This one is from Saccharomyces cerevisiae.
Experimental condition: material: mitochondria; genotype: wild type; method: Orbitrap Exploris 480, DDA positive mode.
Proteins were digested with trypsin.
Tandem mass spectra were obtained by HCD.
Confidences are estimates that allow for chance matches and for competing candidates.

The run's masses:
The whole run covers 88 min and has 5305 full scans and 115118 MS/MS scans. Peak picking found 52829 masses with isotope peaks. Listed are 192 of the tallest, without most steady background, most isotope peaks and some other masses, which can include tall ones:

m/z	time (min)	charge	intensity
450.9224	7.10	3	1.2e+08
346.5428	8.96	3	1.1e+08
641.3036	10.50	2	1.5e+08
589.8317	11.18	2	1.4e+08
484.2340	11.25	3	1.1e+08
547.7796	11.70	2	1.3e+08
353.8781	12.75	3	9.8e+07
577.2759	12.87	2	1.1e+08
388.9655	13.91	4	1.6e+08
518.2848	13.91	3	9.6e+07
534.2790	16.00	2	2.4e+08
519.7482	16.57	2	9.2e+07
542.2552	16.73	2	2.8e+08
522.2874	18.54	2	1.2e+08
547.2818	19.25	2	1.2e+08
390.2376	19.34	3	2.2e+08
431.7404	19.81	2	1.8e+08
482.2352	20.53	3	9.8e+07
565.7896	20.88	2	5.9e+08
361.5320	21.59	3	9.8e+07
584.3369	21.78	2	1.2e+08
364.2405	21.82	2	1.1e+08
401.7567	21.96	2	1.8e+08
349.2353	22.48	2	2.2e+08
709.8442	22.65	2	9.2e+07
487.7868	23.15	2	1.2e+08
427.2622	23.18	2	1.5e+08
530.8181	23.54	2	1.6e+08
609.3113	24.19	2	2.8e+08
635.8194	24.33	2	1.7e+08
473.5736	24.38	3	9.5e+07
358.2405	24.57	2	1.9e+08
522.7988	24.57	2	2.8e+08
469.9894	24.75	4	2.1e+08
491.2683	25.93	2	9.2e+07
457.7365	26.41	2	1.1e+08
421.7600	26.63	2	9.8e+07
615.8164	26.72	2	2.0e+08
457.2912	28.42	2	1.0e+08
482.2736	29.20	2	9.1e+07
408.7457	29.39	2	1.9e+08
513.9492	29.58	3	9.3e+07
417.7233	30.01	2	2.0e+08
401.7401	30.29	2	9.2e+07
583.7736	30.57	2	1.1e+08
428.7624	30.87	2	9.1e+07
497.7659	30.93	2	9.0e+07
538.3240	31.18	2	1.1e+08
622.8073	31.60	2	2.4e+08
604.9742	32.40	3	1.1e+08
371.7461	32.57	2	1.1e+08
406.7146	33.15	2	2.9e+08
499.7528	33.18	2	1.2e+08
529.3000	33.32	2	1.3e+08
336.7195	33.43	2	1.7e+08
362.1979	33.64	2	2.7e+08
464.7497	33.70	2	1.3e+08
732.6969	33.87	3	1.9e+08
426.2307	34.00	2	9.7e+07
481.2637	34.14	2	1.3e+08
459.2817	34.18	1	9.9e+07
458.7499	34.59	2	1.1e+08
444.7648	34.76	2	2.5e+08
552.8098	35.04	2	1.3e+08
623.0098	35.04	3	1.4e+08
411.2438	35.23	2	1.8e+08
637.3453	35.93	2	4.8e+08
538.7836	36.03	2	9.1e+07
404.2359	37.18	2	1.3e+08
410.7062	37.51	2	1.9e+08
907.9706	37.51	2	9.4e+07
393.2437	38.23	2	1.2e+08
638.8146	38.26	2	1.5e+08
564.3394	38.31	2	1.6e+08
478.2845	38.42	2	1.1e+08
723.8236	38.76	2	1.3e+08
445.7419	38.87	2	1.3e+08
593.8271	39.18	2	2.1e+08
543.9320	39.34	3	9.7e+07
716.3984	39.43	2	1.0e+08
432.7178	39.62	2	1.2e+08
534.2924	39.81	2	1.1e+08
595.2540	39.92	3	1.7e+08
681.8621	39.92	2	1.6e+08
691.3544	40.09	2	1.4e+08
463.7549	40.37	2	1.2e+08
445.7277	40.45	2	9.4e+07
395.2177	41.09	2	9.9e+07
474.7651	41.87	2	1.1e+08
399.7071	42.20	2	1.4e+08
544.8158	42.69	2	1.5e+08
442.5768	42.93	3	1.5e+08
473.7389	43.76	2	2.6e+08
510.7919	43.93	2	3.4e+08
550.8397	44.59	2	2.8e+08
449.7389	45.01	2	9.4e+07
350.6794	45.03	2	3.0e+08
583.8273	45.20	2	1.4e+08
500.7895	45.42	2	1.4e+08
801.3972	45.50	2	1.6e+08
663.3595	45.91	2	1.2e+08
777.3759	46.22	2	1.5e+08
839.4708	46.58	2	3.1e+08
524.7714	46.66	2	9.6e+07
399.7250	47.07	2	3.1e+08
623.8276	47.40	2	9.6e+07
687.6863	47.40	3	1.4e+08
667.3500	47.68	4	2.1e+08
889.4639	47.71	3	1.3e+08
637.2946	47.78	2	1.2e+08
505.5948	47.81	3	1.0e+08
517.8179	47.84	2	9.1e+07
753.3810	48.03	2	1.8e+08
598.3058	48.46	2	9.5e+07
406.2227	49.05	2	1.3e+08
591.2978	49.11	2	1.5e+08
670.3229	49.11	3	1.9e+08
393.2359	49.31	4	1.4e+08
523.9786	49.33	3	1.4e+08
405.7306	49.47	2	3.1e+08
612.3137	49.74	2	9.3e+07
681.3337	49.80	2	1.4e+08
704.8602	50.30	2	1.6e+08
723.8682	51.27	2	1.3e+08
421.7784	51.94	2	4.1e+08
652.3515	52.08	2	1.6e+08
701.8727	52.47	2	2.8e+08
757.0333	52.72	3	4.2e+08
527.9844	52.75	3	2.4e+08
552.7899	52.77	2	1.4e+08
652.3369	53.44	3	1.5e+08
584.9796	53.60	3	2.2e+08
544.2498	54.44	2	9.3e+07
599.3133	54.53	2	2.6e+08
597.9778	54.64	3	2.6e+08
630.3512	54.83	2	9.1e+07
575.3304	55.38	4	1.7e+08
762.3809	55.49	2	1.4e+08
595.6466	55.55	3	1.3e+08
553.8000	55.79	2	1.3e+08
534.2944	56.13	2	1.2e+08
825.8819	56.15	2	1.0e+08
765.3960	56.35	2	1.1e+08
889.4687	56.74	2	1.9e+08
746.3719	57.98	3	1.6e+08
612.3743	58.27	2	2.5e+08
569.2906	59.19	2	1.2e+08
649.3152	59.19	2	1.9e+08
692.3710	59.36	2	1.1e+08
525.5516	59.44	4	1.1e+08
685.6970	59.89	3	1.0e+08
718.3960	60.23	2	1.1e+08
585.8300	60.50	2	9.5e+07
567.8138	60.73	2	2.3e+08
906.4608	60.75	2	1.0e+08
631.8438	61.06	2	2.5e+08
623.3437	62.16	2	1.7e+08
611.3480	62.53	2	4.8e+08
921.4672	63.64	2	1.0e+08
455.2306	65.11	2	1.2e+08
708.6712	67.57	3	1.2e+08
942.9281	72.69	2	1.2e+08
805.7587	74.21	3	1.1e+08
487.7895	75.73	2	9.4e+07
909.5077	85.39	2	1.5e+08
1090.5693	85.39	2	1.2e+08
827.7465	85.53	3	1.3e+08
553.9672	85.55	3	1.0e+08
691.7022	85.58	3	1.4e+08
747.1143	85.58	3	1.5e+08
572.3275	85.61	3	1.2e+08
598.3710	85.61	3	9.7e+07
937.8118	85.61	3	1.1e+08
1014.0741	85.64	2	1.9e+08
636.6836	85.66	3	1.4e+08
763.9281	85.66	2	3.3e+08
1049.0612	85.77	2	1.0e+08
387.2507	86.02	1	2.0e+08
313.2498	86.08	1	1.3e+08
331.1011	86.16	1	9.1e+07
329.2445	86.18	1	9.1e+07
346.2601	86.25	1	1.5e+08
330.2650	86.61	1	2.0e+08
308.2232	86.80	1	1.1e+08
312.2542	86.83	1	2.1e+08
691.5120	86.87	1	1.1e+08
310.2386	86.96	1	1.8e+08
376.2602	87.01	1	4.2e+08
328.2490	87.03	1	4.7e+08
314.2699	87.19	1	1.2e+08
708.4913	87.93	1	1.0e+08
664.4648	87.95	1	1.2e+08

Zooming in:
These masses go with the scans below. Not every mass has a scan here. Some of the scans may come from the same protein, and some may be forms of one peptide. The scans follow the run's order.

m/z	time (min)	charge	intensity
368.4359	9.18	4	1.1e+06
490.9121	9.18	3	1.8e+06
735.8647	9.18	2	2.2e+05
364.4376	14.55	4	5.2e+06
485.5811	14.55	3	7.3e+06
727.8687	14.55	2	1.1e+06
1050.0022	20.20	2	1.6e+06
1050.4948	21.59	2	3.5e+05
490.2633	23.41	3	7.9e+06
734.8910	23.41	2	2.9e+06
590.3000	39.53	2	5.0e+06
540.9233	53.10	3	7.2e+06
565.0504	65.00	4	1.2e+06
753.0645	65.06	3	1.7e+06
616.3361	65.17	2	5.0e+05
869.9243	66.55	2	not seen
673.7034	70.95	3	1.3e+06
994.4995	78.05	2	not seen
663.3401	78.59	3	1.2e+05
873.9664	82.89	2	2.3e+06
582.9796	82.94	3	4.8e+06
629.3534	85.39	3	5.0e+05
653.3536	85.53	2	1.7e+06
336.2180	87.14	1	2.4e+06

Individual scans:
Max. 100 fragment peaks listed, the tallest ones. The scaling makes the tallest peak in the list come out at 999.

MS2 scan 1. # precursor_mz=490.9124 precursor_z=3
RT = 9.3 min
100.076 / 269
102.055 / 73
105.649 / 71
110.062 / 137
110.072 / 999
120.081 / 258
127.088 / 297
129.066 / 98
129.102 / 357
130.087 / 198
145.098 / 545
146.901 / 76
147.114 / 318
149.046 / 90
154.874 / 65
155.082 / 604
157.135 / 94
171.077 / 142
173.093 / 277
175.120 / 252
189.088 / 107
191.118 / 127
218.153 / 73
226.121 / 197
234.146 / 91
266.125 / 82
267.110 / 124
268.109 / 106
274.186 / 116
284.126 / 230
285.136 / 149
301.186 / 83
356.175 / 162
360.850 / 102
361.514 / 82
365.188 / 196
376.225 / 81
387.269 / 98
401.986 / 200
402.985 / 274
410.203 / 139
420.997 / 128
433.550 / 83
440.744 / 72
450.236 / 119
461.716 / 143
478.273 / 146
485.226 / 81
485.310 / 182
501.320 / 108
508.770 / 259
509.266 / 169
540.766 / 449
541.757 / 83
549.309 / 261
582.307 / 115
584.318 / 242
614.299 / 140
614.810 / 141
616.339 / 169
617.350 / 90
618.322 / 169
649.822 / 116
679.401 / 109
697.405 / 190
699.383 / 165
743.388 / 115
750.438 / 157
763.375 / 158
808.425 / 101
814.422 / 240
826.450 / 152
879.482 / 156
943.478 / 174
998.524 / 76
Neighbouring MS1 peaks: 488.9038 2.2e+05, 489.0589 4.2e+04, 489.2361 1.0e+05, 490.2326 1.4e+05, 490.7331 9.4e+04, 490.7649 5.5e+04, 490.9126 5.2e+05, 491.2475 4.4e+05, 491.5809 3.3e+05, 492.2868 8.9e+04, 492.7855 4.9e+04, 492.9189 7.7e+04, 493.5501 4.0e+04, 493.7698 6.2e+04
Peak labels: {"147.114": "y_1", "218.153": "y_2", "365.188": "y_3", "478.273": "y_4", "549.309": "y_5", "743.388": "y_7", "814.422": "y_8", "943.478": "y_9", "540.766": "y_10^2+", "614.299": "y_11^2+", "649.822": "y_12^2+", "433.550": "y_12^3+", "173.093": "b_2", "461.716": "b_9^2+", "129.102": "y_1-18", "130.087": "y_1-17", "301.186": "y_3-64", "485.310": "y_5-64", "508.770": "y_10-64^2+", "582.307": "y_11-64^2+", "155.082": "b_2-18", "226.121": "b_3-18", "145.098": "a_2", "485.226": "precursor-17^3+", "129.066": "internal AG", "266.125": "internal AGH", "267.110": "internal HE", "285.136": "internal FH", "356.175": "internal AFH", "102.055": "imm. E", "110.072": "imm. H", "120.081": "imm. F"}
Interpretation: ATAFHEAGHAIM[+15.9949]AK (0.99)

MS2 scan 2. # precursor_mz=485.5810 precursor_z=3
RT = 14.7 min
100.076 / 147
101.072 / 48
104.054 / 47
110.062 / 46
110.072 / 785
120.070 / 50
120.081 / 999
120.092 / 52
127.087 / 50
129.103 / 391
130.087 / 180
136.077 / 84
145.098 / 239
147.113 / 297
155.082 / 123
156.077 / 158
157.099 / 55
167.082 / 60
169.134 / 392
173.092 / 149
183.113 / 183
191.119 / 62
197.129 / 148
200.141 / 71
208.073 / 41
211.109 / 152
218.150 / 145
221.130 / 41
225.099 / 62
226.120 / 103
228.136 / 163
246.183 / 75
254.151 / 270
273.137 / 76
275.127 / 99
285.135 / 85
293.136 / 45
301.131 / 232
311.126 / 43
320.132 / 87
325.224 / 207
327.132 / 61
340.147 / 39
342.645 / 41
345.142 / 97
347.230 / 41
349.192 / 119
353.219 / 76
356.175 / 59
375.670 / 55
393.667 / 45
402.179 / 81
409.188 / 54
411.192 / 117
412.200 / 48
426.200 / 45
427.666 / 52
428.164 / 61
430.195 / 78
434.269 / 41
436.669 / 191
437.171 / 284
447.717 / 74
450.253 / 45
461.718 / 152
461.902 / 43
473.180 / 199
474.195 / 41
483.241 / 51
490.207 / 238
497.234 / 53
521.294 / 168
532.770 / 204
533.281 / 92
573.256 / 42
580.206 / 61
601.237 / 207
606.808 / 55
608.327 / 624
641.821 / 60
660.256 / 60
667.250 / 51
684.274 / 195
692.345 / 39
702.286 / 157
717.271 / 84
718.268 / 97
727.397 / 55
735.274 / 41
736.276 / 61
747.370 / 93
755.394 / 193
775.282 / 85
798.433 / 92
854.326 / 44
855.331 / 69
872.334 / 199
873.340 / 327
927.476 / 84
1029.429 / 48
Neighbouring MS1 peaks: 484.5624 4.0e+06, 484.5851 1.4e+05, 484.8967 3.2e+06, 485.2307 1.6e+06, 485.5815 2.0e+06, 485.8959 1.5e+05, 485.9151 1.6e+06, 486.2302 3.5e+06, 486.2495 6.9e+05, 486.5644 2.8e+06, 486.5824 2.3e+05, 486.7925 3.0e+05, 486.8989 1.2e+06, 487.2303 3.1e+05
Compared with scan 1, the neutral mass is about 15.99 Da lighter. The peaks in common include scan 1's b_2, b_9^2+, y_1 and y_2. Shifted by that mass, divided by the ion's charge: scan 1's y_3 to 349.192, y_7 to 727.397, y_8 to 798.433, y_9 to 927.476, y_10^2+ to 532.770.
Peak labels: {"147.113": "y_1", "218.150": "y_2", "349.192": "y_3", "727.397": "y_7", "798.433": "y_8", "927.476": "y_9", "532.770": "y_10^2+", "641.821": "y_12^2+", "692.345": "y_13^2+", "461.902": "y_13^3+", "173.092": "b_2", "461.718": "b_9^2+", "497.234": "b_10^2+", "129.103": "y_1-18", "130.087": "y_1-17", "200.141": "y_2-18", "155.082": "b_2-18", "226.120": "b_3-18", "145.098": "a_2", "356.175": "internal AFH", "104.054": "imm. M", "110.072": "imm. H", "120.081": "imm. F"}
Interpretation: ATAFHEAGHAIMAK (0.99)

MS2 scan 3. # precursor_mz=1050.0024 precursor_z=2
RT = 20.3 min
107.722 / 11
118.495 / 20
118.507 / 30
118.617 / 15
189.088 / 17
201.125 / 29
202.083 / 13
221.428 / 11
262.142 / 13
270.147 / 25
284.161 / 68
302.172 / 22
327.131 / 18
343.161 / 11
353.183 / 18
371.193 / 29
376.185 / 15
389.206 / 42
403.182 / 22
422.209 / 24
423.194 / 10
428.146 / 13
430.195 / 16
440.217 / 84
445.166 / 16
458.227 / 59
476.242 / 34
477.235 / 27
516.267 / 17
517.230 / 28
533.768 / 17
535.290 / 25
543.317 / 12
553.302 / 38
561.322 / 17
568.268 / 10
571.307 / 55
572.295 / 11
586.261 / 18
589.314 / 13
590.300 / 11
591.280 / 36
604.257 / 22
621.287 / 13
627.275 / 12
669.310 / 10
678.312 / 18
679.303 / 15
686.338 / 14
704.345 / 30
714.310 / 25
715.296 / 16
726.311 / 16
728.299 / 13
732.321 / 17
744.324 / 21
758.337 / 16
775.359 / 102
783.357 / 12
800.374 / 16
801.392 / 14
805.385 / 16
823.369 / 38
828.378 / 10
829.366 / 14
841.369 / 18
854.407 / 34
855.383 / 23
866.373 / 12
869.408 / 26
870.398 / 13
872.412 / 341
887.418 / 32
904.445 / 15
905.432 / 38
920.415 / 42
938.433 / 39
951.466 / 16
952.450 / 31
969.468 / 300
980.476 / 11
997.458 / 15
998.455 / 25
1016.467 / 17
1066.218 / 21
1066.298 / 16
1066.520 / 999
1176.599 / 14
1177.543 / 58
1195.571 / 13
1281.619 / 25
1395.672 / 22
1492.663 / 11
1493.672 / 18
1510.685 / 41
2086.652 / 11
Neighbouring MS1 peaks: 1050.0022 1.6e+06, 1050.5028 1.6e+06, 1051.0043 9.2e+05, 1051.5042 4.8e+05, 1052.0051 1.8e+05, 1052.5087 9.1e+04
Peak labels: {"262.142": "y_2", "376.185": "y_3", "477.235": "y_4", "591.280": "y_5", "678.312": "y_6", "775.359": "y_7", "872.412": "y_8", "969.468": "y_9", "1066.520": "y_10", "533.768": "y_10^2+", "1281.619": "y_12", "1395.672": "y_13", "1510.685": "y_14", "189.088": "b_2", "302.172": "b_3", "389.206": "b_4", "476.242": "b_5", "589.314": "b_6", "704.345": "b_7", "905.432": "b_9", "758.337": "y_7-17", "854.407": "y_8-18", "855.383": "y_8-17", "951.466": "y_9-18", "952.450": "y_9-17", "1177.543": "y_11-17", "1492.663": "y_14-18", "1493.672": "y_14-17", "997.458": "y_19-18^2+", "284.161": "b_3-18", "371.193": "b_4-18", "458.227": "b_5-18", "571.307": "b_6-18", "686.338": "b_7-18", "800.374": "b_8-18", "887.418": "b_9-18", "1016.467": "b_10-17", "201.125": "internal IS", "202.083": "internal NS", "343.161": "internal IDN", "403.182": "internal SSID", "430.195": "internal SIDN", "590.300": "internal PPPPSN"}
Interpretation: STISSIDNSQPPPPSNTNDK (0.99)

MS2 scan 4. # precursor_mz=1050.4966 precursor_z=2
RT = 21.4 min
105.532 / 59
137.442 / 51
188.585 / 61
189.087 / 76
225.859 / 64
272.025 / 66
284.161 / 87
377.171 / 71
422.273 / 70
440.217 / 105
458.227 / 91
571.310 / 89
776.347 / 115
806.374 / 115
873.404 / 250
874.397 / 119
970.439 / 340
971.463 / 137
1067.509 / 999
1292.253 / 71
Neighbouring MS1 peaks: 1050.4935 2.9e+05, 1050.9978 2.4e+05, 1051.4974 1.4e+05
Relative to scan 3, this peptide measures about 0.99 Da heavier. Recurring here: scan 3's b_2. Shifted by that mass: scan 3's y_3 to 377.171, y_7 to 776.347, y_8 to 873.404, y_9 to 970.439, y_10 to 1067.509.
Peak labels: {"377.171": "y_3", "776.347": "y_7", "873.404": "y_8", "970.439": "y_9", "1067.509": "y_10", "189.087": "b_2", "284.161": "b_3-18", "458.227": "b_5-18", "571.310": "b_6-18"}
Interpretation: STISSIDNSQPPPPSNTN[+0.9840]DK (0.65) or STISSIDNSQPPPPSN[+0.9840]TNDK (0.20)
Same sequence; the site is what is uncertain.

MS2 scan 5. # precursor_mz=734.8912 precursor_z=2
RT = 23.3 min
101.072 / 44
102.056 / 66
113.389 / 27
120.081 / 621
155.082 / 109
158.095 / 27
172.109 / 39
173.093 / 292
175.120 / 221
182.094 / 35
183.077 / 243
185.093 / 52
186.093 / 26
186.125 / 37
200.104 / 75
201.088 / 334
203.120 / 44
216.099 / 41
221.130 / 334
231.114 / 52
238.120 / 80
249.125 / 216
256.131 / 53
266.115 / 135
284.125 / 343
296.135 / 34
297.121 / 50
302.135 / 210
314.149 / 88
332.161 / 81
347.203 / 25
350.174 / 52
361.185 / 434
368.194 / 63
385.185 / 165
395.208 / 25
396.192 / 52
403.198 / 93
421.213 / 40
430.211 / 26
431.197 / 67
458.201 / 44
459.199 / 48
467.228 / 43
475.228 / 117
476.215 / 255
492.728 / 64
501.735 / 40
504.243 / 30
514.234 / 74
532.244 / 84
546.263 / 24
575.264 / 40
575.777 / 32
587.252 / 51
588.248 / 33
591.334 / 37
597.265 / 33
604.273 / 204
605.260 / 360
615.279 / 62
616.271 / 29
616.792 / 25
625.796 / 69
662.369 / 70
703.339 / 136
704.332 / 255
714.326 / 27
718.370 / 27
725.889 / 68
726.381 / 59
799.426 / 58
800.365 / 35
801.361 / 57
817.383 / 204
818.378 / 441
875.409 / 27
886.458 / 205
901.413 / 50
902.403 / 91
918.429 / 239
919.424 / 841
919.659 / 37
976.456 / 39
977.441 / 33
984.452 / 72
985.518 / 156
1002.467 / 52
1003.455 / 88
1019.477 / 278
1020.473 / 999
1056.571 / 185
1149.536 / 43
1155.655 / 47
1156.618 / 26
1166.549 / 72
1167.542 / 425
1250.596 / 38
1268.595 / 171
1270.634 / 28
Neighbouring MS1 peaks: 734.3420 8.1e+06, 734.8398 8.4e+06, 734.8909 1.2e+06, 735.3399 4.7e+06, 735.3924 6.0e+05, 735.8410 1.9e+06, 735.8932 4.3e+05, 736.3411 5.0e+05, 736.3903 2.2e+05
Peak labels: {"175.120": "y_1", "347.203": "y_3", "591.334": "y_5", "662.369": "y_6", "799.426": "y_7", "886.458": "y_8", "985.518": "y_9", "1056.571": "y_10", "200.104": "b_2", "314.149": "b_3", "158.095": "y_1-17", "182.094": "b_2-18", "183.077": "b_2-17", "296.135": "b_3-18", "297.121": "b_3-17", "395.208": "b_4-18", "396.192": "b_4-17", "467.228": "b_5-17", "101.072": "a_1", "172.109": "a_2", "725.889": "precursor-18^2+", "726.381": "precursor-17^2+"}
Interpretation: QANVAVSHAMLATR (0.90)

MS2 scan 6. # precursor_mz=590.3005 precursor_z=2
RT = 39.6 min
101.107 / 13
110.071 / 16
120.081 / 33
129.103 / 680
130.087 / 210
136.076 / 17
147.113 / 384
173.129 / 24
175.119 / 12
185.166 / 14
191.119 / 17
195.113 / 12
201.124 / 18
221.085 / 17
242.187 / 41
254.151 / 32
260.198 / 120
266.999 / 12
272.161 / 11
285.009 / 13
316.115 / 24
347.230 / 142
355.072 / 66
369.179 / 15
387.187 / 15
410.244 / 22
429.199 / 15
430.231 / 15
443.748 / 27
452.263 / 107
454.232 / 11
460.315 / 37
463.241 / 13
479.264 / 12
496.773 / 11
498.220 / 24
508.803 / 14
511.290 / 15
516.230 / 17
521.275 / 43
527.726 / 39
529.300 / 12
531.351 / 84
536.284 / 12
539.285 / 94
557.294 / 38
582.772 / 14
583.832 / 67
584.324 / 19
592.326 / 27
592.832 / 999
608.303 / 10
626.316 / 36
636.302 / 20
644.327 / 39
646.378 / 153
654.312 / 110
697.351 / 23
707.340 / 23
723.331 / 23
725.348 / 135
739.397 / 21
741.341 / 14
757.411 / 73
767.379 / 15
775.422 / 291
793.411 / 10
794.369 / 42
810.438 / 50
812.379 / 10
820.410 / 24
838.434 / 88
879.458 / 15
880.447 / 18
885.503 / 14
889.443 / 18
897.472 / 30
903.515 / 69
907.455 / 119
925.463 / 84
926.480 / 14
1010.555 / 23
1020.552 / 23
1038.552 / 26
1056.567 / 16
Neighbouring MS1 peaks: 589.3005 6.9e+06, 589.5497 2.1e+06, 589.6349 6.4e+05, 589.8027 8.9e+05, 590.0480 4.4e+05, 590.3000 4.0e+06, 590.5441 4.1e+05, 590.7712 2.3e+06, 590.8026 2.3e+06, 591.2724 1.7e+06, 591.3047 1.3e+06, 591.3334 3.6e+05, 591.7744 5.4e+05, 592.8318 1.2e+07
Peak labels: {"147.113": "y_1", "387.187": "b_3", "516.230": "b_4", "644.327": "b_5", "129.103": "y_1-18", "130.087": "y_1-17", "430.231": "y_4-18", "369.179": "b_3-18", "498.220": "b_4-18", "626.316": "b_5-18", "101.107": "a_1"}
Interpretation: KEEEKSAETK as its M+1 isotope (0.35)

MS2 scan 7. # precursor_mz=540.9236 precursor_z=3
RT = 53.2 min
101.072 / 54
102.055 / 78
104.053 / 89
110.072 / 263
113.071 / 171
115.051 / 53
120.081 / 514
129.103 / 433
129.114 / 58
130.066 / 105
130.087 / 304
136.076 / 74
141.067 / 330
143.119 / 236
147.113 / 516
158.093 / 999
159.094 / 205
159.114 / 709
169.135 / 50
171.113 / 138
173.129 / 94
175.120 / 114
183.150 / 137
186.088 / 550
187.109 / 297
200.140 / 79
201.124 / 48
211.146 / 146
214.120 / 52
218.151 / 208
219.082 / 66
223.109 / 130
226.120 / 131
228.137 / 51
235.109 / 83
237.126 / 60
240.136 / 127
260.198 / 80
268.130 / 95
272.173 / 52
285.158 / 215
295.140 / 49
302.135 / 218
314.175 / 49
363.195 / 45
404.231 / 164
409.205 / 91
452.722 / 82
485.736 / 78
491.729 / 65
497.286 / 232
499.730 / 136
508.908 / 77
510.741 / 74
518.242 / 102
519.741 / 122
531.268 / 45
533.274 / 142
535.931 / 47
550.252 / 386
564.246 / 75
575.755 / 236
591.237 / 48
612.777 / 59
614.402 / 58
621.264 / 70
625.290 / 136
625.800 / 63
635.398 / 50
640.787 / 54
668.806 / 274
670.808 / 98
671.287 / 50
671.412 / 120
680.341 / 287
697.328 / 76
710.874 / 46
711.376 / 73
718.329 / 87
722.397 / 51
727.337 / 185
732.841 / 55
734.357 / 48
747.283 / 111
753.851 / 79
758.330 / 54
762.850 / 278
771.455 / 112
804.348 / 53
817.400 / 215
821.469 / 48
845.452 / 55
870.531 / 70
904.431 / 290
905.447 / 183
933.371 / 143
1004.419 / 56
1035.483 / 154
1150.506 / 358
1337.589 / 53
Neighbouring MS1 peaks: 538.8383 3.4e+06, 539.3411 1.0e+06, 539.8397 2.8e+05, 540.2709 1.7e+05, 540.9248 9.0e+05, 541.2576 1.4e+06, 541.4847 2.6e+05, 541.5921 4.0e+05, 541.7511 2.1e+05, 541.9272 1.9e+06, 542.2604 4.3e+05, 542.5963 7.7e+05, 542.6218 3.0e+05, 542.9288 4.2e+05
Peak labels: {"147.113": "y_1", "218.151": "y_2", "404.231": "y_3", "533.274": "y_4", "680.341": "y_5", "817.400": "y_6", "409.205": "y_6^2+", "904.431": "y_7", "452.722": "y_7^2+", "1035.483": "y_8", "518.242": "y_8^2+", "1150.506": "y_9", "575.755": "y_9^2+", "625.290": "y_10^2+", "668.806": "y_11^2+", "718.329": "y_12^2+", "753.851": "y_13^2+", "186.088": "b_2", "285.158": "b_3", "804.348": "b_8", "129.103": "y_1-18", "130.087": "y_1-17", "200.140": "y_2-18", "201.124": "y_2-17", "268.130": "b_3-17", "158.093": "a_2", "143.119": "internal AV-28", "159.114": "internal VS-28", "171.113": "internal AV", "187.109": "internal VS", "219.082": "internal MS", "302.135": "internal SVD", "102.055": "imm. E", "104.053": "imm. M", "110.072": "imm. H", "120.081": "imm. F", "159.094": "imm. W"}
Interpretation: NAVSVDMSHFEWAK (0.99)

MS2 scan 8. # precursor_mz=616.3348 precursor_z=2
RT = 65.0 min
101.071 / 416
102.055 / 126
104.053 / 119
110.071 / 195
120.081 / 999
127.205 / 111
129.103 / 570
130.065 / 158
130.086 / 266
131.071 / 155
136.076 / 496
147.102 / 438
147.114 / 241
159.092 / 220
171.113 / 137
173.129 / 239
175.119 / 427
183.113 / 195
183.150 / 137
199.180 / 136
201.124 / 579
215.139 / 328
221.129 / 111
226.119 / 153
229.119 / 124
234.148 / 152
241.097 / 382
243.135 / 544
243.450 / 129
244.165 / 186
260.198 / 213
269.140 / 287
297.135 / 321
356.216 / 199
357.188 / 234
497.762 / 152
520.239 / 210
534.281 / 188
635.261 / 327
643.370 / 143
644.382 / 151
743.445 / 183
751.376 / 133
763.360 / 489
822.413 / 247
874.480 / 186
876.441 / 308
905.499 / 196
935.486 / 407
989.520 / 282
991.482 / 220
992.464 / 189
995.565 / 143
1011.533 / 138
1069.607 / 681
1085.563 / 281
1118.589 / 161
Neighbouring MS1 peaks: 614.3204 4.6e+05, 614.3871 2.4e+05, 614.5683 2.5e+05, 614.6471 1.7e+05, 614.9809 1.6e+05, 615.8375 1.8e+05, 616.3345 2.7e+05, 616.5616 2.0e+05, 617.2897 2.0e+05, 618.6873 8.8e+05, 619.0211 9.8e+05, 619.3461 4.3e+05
Peak labels: {"175.119": "y_1", "520.239": "y_4", "635.261": "y_5", "763.360": "y_6", "876.441": "y_7", "989.520": "y_8", "1118.589": "y_9", "243.135": "b_2", "356.216": "b_3", "215.139": "a_2", "102.055": "imm. E"}
Interpretation: IELLKDSEER (0.99)

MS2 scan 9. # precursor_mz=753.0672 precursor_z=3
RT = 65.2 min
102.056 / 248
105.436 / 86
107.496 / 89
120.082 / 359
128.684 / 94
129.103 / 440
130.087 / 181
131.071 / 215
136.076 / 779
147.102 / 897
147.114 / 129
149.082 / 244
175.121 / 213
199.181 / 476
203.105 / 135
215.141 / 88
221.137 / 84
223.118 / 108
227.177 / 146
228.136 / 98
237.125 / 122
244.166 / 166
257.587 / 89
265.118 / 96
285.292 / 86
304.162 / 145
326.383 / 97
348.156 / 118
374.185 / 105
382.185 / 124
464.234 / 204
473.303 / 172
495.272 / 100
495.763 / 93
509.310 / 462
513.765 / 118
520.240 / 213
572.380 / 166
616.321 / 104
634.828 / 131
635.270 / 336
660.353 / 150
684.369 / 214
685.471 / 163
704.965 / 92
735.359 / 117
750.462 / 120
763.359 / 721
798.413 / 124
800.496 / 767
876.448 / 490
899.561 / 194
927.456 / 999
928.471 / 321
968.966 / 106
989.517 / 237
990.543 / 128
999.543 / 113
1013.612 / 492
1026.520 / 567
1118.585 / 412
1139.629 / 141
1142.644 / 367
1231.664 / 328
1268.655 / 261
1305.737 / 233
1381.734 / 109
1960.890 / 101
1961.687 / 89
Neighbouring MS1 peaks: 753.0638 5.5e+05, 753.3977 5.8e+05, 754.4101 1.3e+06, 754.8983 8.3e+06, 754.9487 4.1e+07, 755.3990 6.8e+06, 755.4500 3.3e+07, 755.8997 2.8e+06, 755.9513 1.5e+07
Against scan 8, the neutral mass is about 1025.52 Da heavier. Recurring here: scan 8's y_1, y_4, y_5, y_6, y_7, y_8 and y_9. Shifted by that mass: scan 8's b_2 to 1268.655 (b_11 here), b_3 to 1381.734 (b_12 here).
Peak labels: {"175.121": "y_1", "304.162": "y_2", "520.240": "y_4", "635.270": "y_5", "763.359": "y_6", "382.185": "y_6^2+", "876.448": "y_7", "989.517": "y_8", "495.272": "y_8^2+", "1118.585": "y_9", "1231.664": "y_10", "616.321": "y_10^2+", "684.369": "b_6", "798.413": "b_7", "927.456": "b_8", "464.234": "b_8^2+", "1026.520": "b_9", "513.765": "b_9^2+", "1268.655": "b_11", "634.828": "b_11^2+", "1381.734": "b_12", "928.471": "y_16-17^2+", "102.056": "imm. E"}
Interpretation: IRDIADNEVIELLKDSEER (0.99)

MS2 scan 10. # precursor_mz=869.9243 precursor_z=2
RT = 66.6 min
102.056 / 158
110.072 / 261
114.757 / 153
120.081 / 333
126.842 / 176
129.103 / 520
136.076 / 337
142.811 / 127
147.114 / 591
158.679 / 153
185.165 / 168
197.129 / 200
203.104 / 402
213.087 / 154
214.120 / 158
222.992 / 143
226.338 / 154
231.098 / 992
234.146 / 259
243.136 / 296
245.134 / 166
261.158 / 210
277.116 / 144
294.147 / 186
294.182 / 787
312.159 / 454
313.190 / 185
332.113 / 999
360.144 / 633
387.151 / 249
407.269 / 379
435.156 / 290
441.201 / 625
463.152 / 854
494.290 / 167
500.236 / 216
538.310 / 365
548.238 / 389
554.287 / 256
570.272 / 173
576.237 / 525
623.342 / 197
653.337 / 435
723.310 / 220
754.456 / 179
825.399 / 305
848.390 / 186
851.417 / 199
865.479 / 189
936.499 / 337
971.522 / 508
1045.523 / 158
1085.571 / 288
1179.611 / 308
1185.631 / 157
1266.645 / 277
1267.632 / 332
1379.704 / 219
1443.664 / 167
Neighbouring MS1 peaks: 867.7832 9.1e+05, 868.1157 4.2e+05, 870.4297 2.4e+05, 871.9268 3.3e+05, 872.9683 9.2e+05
Peak labels: {"147.114": "y_1", "234.146": "y_2", "494.290": "y_4", "623.342": "y_5", "865.479": "y_7", "936.499": "y_8", "1179.611": "y_10", "1266.645": "y_11", "1379.704": "y_12", "231.098": "b_2", "360.144": "b_3", "129.103": "y_1-18", "213.087": "b_2-18", "203.104": "a_2", "102.056": "imm. E", "120.081": "imm. F"}
Interpretation: TEEISNEALEEFISK (0.99)

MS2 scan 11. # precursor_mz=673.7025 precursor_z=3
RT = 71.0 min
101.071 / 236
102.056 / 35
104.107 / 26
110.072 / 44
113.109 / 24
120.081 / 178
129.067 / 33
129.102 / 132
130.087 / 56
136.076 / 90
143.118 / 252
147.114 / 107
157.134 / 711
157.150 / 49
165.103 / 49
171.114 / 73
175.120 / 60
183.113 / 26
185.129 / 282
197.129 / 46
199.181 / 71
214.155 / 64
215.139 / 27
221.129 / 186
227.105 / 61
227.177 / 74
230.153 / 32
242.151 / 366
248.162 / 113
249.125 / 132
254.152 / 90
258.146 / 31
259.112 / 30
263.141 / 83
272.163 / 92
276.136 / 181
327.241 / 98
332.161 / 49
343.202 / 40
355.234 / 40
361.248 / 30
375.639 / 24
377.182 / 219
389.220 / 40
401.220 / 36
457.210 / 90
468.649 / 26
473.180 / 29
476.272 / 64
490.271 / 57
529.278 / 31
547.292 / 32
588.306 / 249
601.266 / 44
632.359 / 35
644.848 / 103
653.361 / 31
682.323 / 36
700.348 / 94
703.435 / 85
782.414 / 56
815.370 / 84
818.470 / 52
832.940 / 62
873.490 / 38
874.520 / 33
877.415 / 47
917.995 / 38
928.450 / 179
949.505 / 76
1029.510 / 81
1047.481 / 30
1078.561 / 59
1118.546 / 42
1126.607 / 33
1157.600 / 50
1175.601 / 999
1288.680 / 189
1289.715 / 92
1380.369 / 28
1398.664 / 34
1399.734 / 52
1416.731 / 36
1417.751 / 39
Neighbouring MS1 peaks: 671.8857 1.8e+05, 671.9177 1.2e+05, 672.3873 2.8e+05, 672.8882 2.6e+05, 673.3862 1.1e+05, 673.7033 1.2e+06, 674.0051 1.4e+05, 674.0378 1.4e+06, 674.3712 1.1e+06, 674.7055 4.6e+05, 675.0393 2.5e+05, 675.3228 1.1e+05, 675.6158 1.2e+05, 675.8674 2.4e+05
Peak labels: {"147.114": "y_1", "248.162": "y_2", "361.248": "y_3", "476.272": "y_4", "703.435": "y_6", "818.470": "y_7", "949.505": "y_8", "1078.561": "y_9", "1175.601": "y_10", "588.306": "y_10^2+", "1288.680": "y_11", "644.848": "y_11^2+", "1416.731": "y_12", "782.414": "y_13^2+", "832.940": "y_14^2+", "917.995": "y_16^2+", "185.129": "b_2", "242.151": "b_3", "355.234": "b_4", "129.102": "y_1-18", "130.087": "y_1-17", "230.153": "y_2-18", "401.220": "y_7-17^2+", "1157.600": "y_10-18", "1399.734": "y_12-17", "157.134": "a_2", "214.155": "a_3", "327.241": "a_4", "143.118": "internal LG-28", "171.114": "internal LG", "197.129": "internal IT-18", "215.139": "internal IT", "221.129": "internal TF-28", "227.105": "internal PE", "249.125": "internal TF", "254.152": "internal GIT-18", "272.163": "internal GIT", "276.136": "internal FQ", "343.202": "internal DKV", "377.182": "internal TFQ", "389.220": "internal FQL", "490.271": "internal ITFQ", "601.266": "internal PEMDK", "101.071": "imm. Q", "102.056": "imm. E", "120.081": "imm. F"}
Interpretation: ALGITFQLPEMDKVDITK (0.99)

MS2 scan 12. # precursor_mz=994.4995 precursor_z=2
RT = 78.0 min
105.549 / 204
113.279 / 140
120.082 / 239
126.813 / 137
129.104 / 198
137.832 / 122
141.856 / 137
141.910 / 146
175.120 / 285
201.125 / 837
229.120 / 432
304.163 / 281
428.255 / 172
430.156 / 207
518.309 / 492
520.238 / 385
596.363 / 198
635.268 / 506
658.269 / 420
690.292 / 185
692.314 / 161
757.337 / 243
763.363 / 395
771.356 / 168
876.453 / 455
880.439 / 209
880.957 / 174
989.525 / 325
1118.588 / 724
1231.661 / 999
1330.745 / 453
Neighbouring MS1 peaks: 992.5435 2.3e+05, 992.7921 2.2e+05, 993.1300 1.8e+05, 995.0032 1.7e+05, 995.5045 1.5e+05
Against scan 9, the neutral mass is about 269.20 Da lighter. The peaks in common include that scan's y_2, y_4, y_5, y_6, y_7, y_8, y_9 and y_10. Moved by the same mass: that scan's b_8 to 658.269 (b_6 here), b_9 to 757.337 (b_7 here).
Peak labels: {"175.120": "y_1", "304.163": "y_2", "520.238": "y_4", "635.268": "y_5", "763.363": "y_6", "876.453": "y_7", "989.525": "y_8", "1118.588": "y_9", "1231.661": "y_10", "1330.745": "y_11", "880.439": "y_15^2+", "229.120": "b_2", "658.269": "b_6", "757.337": "b_7", "201.125": "a_2", "430.156": "internal ADNE"}
Interpretation: DIADNEVIELLKDSEER (0.99)

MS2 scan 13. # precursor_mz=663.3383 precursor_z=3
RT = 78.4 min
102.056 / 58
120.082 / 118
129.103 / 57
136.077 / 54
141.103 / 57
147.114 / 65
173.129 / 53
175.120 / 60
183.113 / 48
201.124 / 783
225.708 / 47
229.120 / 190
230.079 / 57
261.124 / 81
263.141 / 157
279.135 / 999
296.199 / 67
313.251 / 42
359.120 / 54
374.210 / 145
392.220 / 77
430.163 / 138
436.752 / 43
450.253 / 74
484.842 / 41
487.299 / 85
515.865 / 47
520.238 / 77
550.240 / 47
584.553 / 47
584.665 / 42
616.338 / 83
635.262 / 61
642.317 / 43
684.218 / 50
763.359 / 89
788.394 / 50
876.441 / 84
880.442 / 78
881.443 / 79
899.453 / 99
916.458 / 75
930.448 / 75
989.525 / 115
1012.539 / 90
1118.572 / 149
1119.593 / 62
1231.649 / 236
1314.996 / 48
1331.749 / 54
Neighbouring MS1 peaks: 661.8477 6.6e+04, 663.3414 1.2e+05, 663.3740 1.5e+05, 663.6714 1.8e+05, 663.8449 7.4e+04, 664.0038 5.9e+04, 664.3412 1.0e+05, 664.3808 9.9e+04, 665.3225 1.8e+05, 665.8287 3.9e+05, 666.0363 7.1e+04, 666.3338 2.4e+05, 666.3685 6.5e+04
The same neutral mass as scan 12, at another charge and at about the same time. Recurring here: scan 12's y_4, y_5, y_6, y_7, y_8, y_9, y_10 and y_15^2+.
Peak labels: {"175.120": "y_1", "520.238": "y_4", "635.262": "y_5", "763.359": "y_6", "876.441": "y_7", "989.525": "y_8", "1118.572": "y_9", "1231.649": "y_10", "616.338": "y_10^2+", "880.442": "y_15^2+", "229.120": "b_2", "201.124": "a_2", "359.120": "internal DNE", "102.056": "imm. E"}
Interpretation: DIADNEVIELLKDSEER (0.99)

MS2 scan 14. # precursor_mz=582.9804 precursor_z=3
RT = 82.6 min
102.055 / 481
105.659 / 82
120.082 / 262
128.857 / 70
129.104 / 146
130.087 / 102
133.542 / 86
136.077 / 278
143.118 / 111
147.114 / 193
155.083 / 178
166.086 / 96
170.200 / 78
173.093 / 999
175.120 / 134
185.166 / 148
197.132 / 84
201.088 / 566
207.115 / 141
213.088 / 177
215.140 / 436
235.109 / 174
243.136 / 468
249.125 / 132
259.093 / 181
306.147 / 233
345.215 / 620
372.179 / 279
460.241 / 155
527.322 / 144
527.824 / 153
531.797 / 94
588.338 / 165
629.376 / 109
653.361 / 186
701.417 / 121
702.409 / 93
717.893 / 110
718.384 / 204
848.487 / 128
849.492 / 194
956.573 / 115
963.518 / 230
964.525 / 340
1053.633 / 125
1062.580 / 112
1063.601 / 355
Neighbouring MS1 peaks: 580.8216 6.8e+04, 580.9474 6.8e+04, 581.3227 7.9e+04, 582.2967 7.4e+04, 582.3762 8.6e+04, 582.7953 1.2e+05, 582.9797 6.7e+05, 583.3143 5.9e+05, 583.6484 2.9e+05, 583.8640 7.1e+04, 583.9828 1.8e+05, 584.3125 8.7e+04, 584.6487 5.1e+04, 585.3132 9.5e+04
Peak labels: {"147.114": "y_1", "345.215": "y_3", "460.241": "y_4", "588.338": "y_5", "701.417": "y_6", "848.487": "y_7", "963.518": "y_8", "1062.580": "y_9", "531.797": "y_9^2+", "201.088": "b_2", "129.104": "y_1-18", "130.087": "y_1-17", "173.093": "a_2", "372.179": "internal ELE", "102.055": "imm. E", "120.082": "imm. F"}
Interpretation: AELEEIVDFLKDPTK (0.99)

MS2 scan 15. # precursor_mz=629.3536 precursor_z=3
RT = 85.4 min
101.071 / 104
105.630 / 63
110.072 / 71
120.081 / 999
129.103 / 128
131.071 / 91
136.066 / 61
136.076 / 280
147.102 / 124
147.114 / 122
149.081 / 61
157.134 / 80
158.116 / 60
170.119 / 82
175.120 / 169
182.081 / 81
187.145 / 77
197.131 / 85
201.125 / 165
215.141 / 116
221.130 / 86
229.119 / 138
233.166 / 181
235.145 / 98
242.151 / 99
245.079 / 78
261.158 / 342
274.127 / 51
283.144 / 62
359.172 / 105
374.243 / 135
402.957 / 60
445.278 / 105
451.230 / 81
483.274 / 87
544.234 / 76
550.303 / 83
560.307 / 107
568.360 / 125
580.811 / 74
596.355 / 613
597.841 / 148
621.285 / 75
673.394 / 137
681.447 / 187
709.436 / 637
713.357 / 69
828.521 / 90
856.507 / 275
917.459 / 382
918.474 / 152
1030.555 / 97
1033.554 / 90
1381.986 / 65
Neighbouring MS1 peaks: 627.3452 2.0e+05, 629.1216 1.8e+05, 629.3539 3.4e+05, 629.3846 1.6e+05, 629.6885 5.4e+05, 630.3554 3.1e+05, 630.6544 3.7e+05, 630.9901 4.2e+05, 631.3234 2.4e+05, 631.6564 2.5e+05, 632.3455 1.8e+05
Peak labels: {"147.114": "y_1", "261.158": "y_3", "374.243": "y_4", "445.278": "y_5", "560.307": "y_6", "673.394": "y_7", "917.459": "y_9", "1030.555": "y_10", "483.274": "b_5", "596.355": "b_6", "709.436": "b_7", "856.507": "b_8", "129.103": "y_1-18", "580.811": "y_11-17^2+", "568.360": "a_6", "681.447": "a_7", "201.125": "internal ID-28", "229.119": "internal ID", "242.151": "internal AIG", "245.079": "internal DE", "120.081": "imm. F"}
Interpretation: SRAPAIIFIDELDAIGGK (0.99)

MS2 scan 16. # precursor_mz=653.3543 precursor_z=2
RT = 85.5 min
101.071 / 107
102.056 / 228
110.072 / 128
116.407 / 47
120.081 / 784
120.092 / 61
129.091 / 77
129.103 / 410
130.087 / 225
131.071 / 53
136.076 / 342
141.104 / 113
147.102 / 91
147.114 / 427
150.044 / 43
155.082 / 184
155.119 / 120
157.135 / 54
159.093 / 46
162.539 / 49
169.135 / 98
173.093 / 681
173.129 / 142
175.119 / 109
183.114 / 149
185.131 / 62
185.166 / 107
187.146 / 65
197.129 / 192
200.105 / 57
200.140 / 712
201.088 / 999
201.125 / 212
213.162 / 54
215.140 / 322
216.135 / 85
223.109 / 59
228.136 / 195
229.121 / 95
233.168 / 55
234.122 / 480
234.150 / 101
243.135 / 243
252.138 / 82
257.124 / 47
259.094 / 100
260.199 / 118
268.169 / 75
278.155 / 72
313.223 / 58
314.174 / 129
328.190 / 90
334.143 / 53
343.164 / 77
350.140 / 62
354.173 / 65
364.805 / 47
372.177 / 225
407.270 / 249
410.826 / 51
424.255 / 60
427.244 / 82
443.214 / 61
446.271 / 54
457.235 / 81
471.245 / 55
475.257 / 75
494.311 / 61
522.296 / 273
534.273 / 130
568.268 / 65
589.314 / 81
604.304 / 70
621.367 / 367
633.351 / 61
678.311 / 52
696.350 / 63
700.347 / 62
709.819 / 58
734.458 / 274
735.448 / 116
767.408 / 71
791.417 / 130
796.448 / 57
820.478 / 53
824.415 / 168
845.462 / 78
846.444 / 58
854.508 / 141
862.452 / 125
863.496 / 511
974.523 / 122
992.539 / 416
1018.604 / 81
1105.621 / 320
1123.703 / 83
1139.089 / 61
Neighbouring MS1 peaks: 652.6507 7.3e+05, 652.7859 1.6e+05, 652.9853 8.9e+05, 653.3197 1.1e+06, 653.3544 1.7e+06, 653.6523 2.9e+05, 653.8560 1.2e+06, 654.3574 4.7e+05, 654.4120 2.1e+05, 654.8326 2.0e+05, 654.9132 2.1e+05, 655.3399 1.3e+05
Compared with scan 14, the neutral mass is about 441.23 Da lighter. Shared peaks include that scan's b_2 and y_1. Shifted by that mass: that scan's y_6 to 260.199 (y_2 here), y_7 to 407.270 (y_3 here), y_8 to 522.296 (y_4 here), y_9 to 621.367 (y_5 here).
Peak labels: {"147.114": "y_1", "260.199": "y_2", "407.270": "y_3", "522.296": "y_4", "621.367": "y_5", "734.458": "y_6", "863.496": "y_7", "992.539": "y_8", "1105.621": "y_9", "201.088": "b_2", "314.174": "b_3", "443.214": "b_4", "129.103": "y_1-18", "130.087": "y_1-17", "974.523": "y_8-18", "173.093": "a_2", "328.190": "internal IVD", "372.177": "internal ELE", "457.235": "internal EIVD", "475.257": "internal IVDF", "102.056": "imm. E", "120.081": "imm. F"}
Interpretation: AELEEIVDFLK (0.99)

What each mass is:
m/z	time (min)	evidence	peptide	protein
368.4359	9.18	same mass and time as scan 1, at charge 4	ATAFHEAGHAIM[+15.9949]AK	YME1
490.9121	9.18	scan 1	ATAFHEAGHAIM[+15.9949]AK	YME1
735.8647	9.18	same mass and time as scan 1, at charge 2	ATAFHEAGHAIM[+15.9949]AK	YME1
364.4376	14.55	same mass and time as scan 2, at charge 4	ATAFHEAGHAIMAK	YME1
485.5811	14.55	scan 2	ATAFHEAGHAIMAK	YME1
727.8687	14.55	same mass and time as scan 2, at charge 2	ATAFHEAGHAIMAK	YME1
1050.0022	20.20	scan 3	STISSIDNSQPPPPSNTNDK	YME1
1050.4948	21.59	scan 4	STISSIDNSQPPPPSNTN[+0.9840]DK (site uncertain)	YME1
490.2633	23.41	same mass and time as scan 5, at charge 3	QANVAVSHAMLATR	YME1
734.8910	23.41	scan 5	QANVAVSHAMLATR	YME1
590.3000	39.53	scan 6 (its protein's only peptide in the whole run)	KEEEKSAETK as its M+1 isotope (only a guess)	SUP35, if the peptide is right (rests on one peptide)
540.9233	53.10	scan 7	NAVSVDMSHFEWAK	YME1
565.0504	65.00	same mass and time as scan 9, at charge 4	IRDIADNEVIELLKDSEER	YME1
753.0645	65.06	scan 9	IRDIADNEVIELLKDSEER	YME1
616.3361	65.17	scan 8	IELLKDSEER	YME1
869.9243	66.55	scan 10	TEEISNEALEEFISK	SEY1
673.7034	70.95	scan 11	ALGITFQLPEMDKVDITK	YME1
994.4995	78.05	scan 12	DIADNEVIELLKDSEER	YME1
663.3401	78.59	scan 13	DIADNEVIELLKDSEER	YME1
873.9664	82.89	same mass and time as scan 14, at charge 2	AELEEIVDFLKDPTK	YME1
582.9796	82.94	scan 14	AELEEIVDFLKDPTK	YME1
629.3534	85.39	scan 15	SRAPAIIFIDELDAIGGK	YME1
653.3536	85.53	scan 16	AELEEIVDFLK	YME1
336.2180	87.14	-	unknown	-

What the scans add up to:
- Scans 1, 2, 3, 4, 5, 7, 8, 9, 11, 12, 13, 14, 15 and 16: 11 peptides of Mitochondrial inner membrane i-AAA protease supercomplex subunit YME1 (YME1, P32795). These scans cover residues 72-91, 94-107, 291-305, 371-388, 502-515, 536-549, 568-585 and 655-673 of its 747 residues.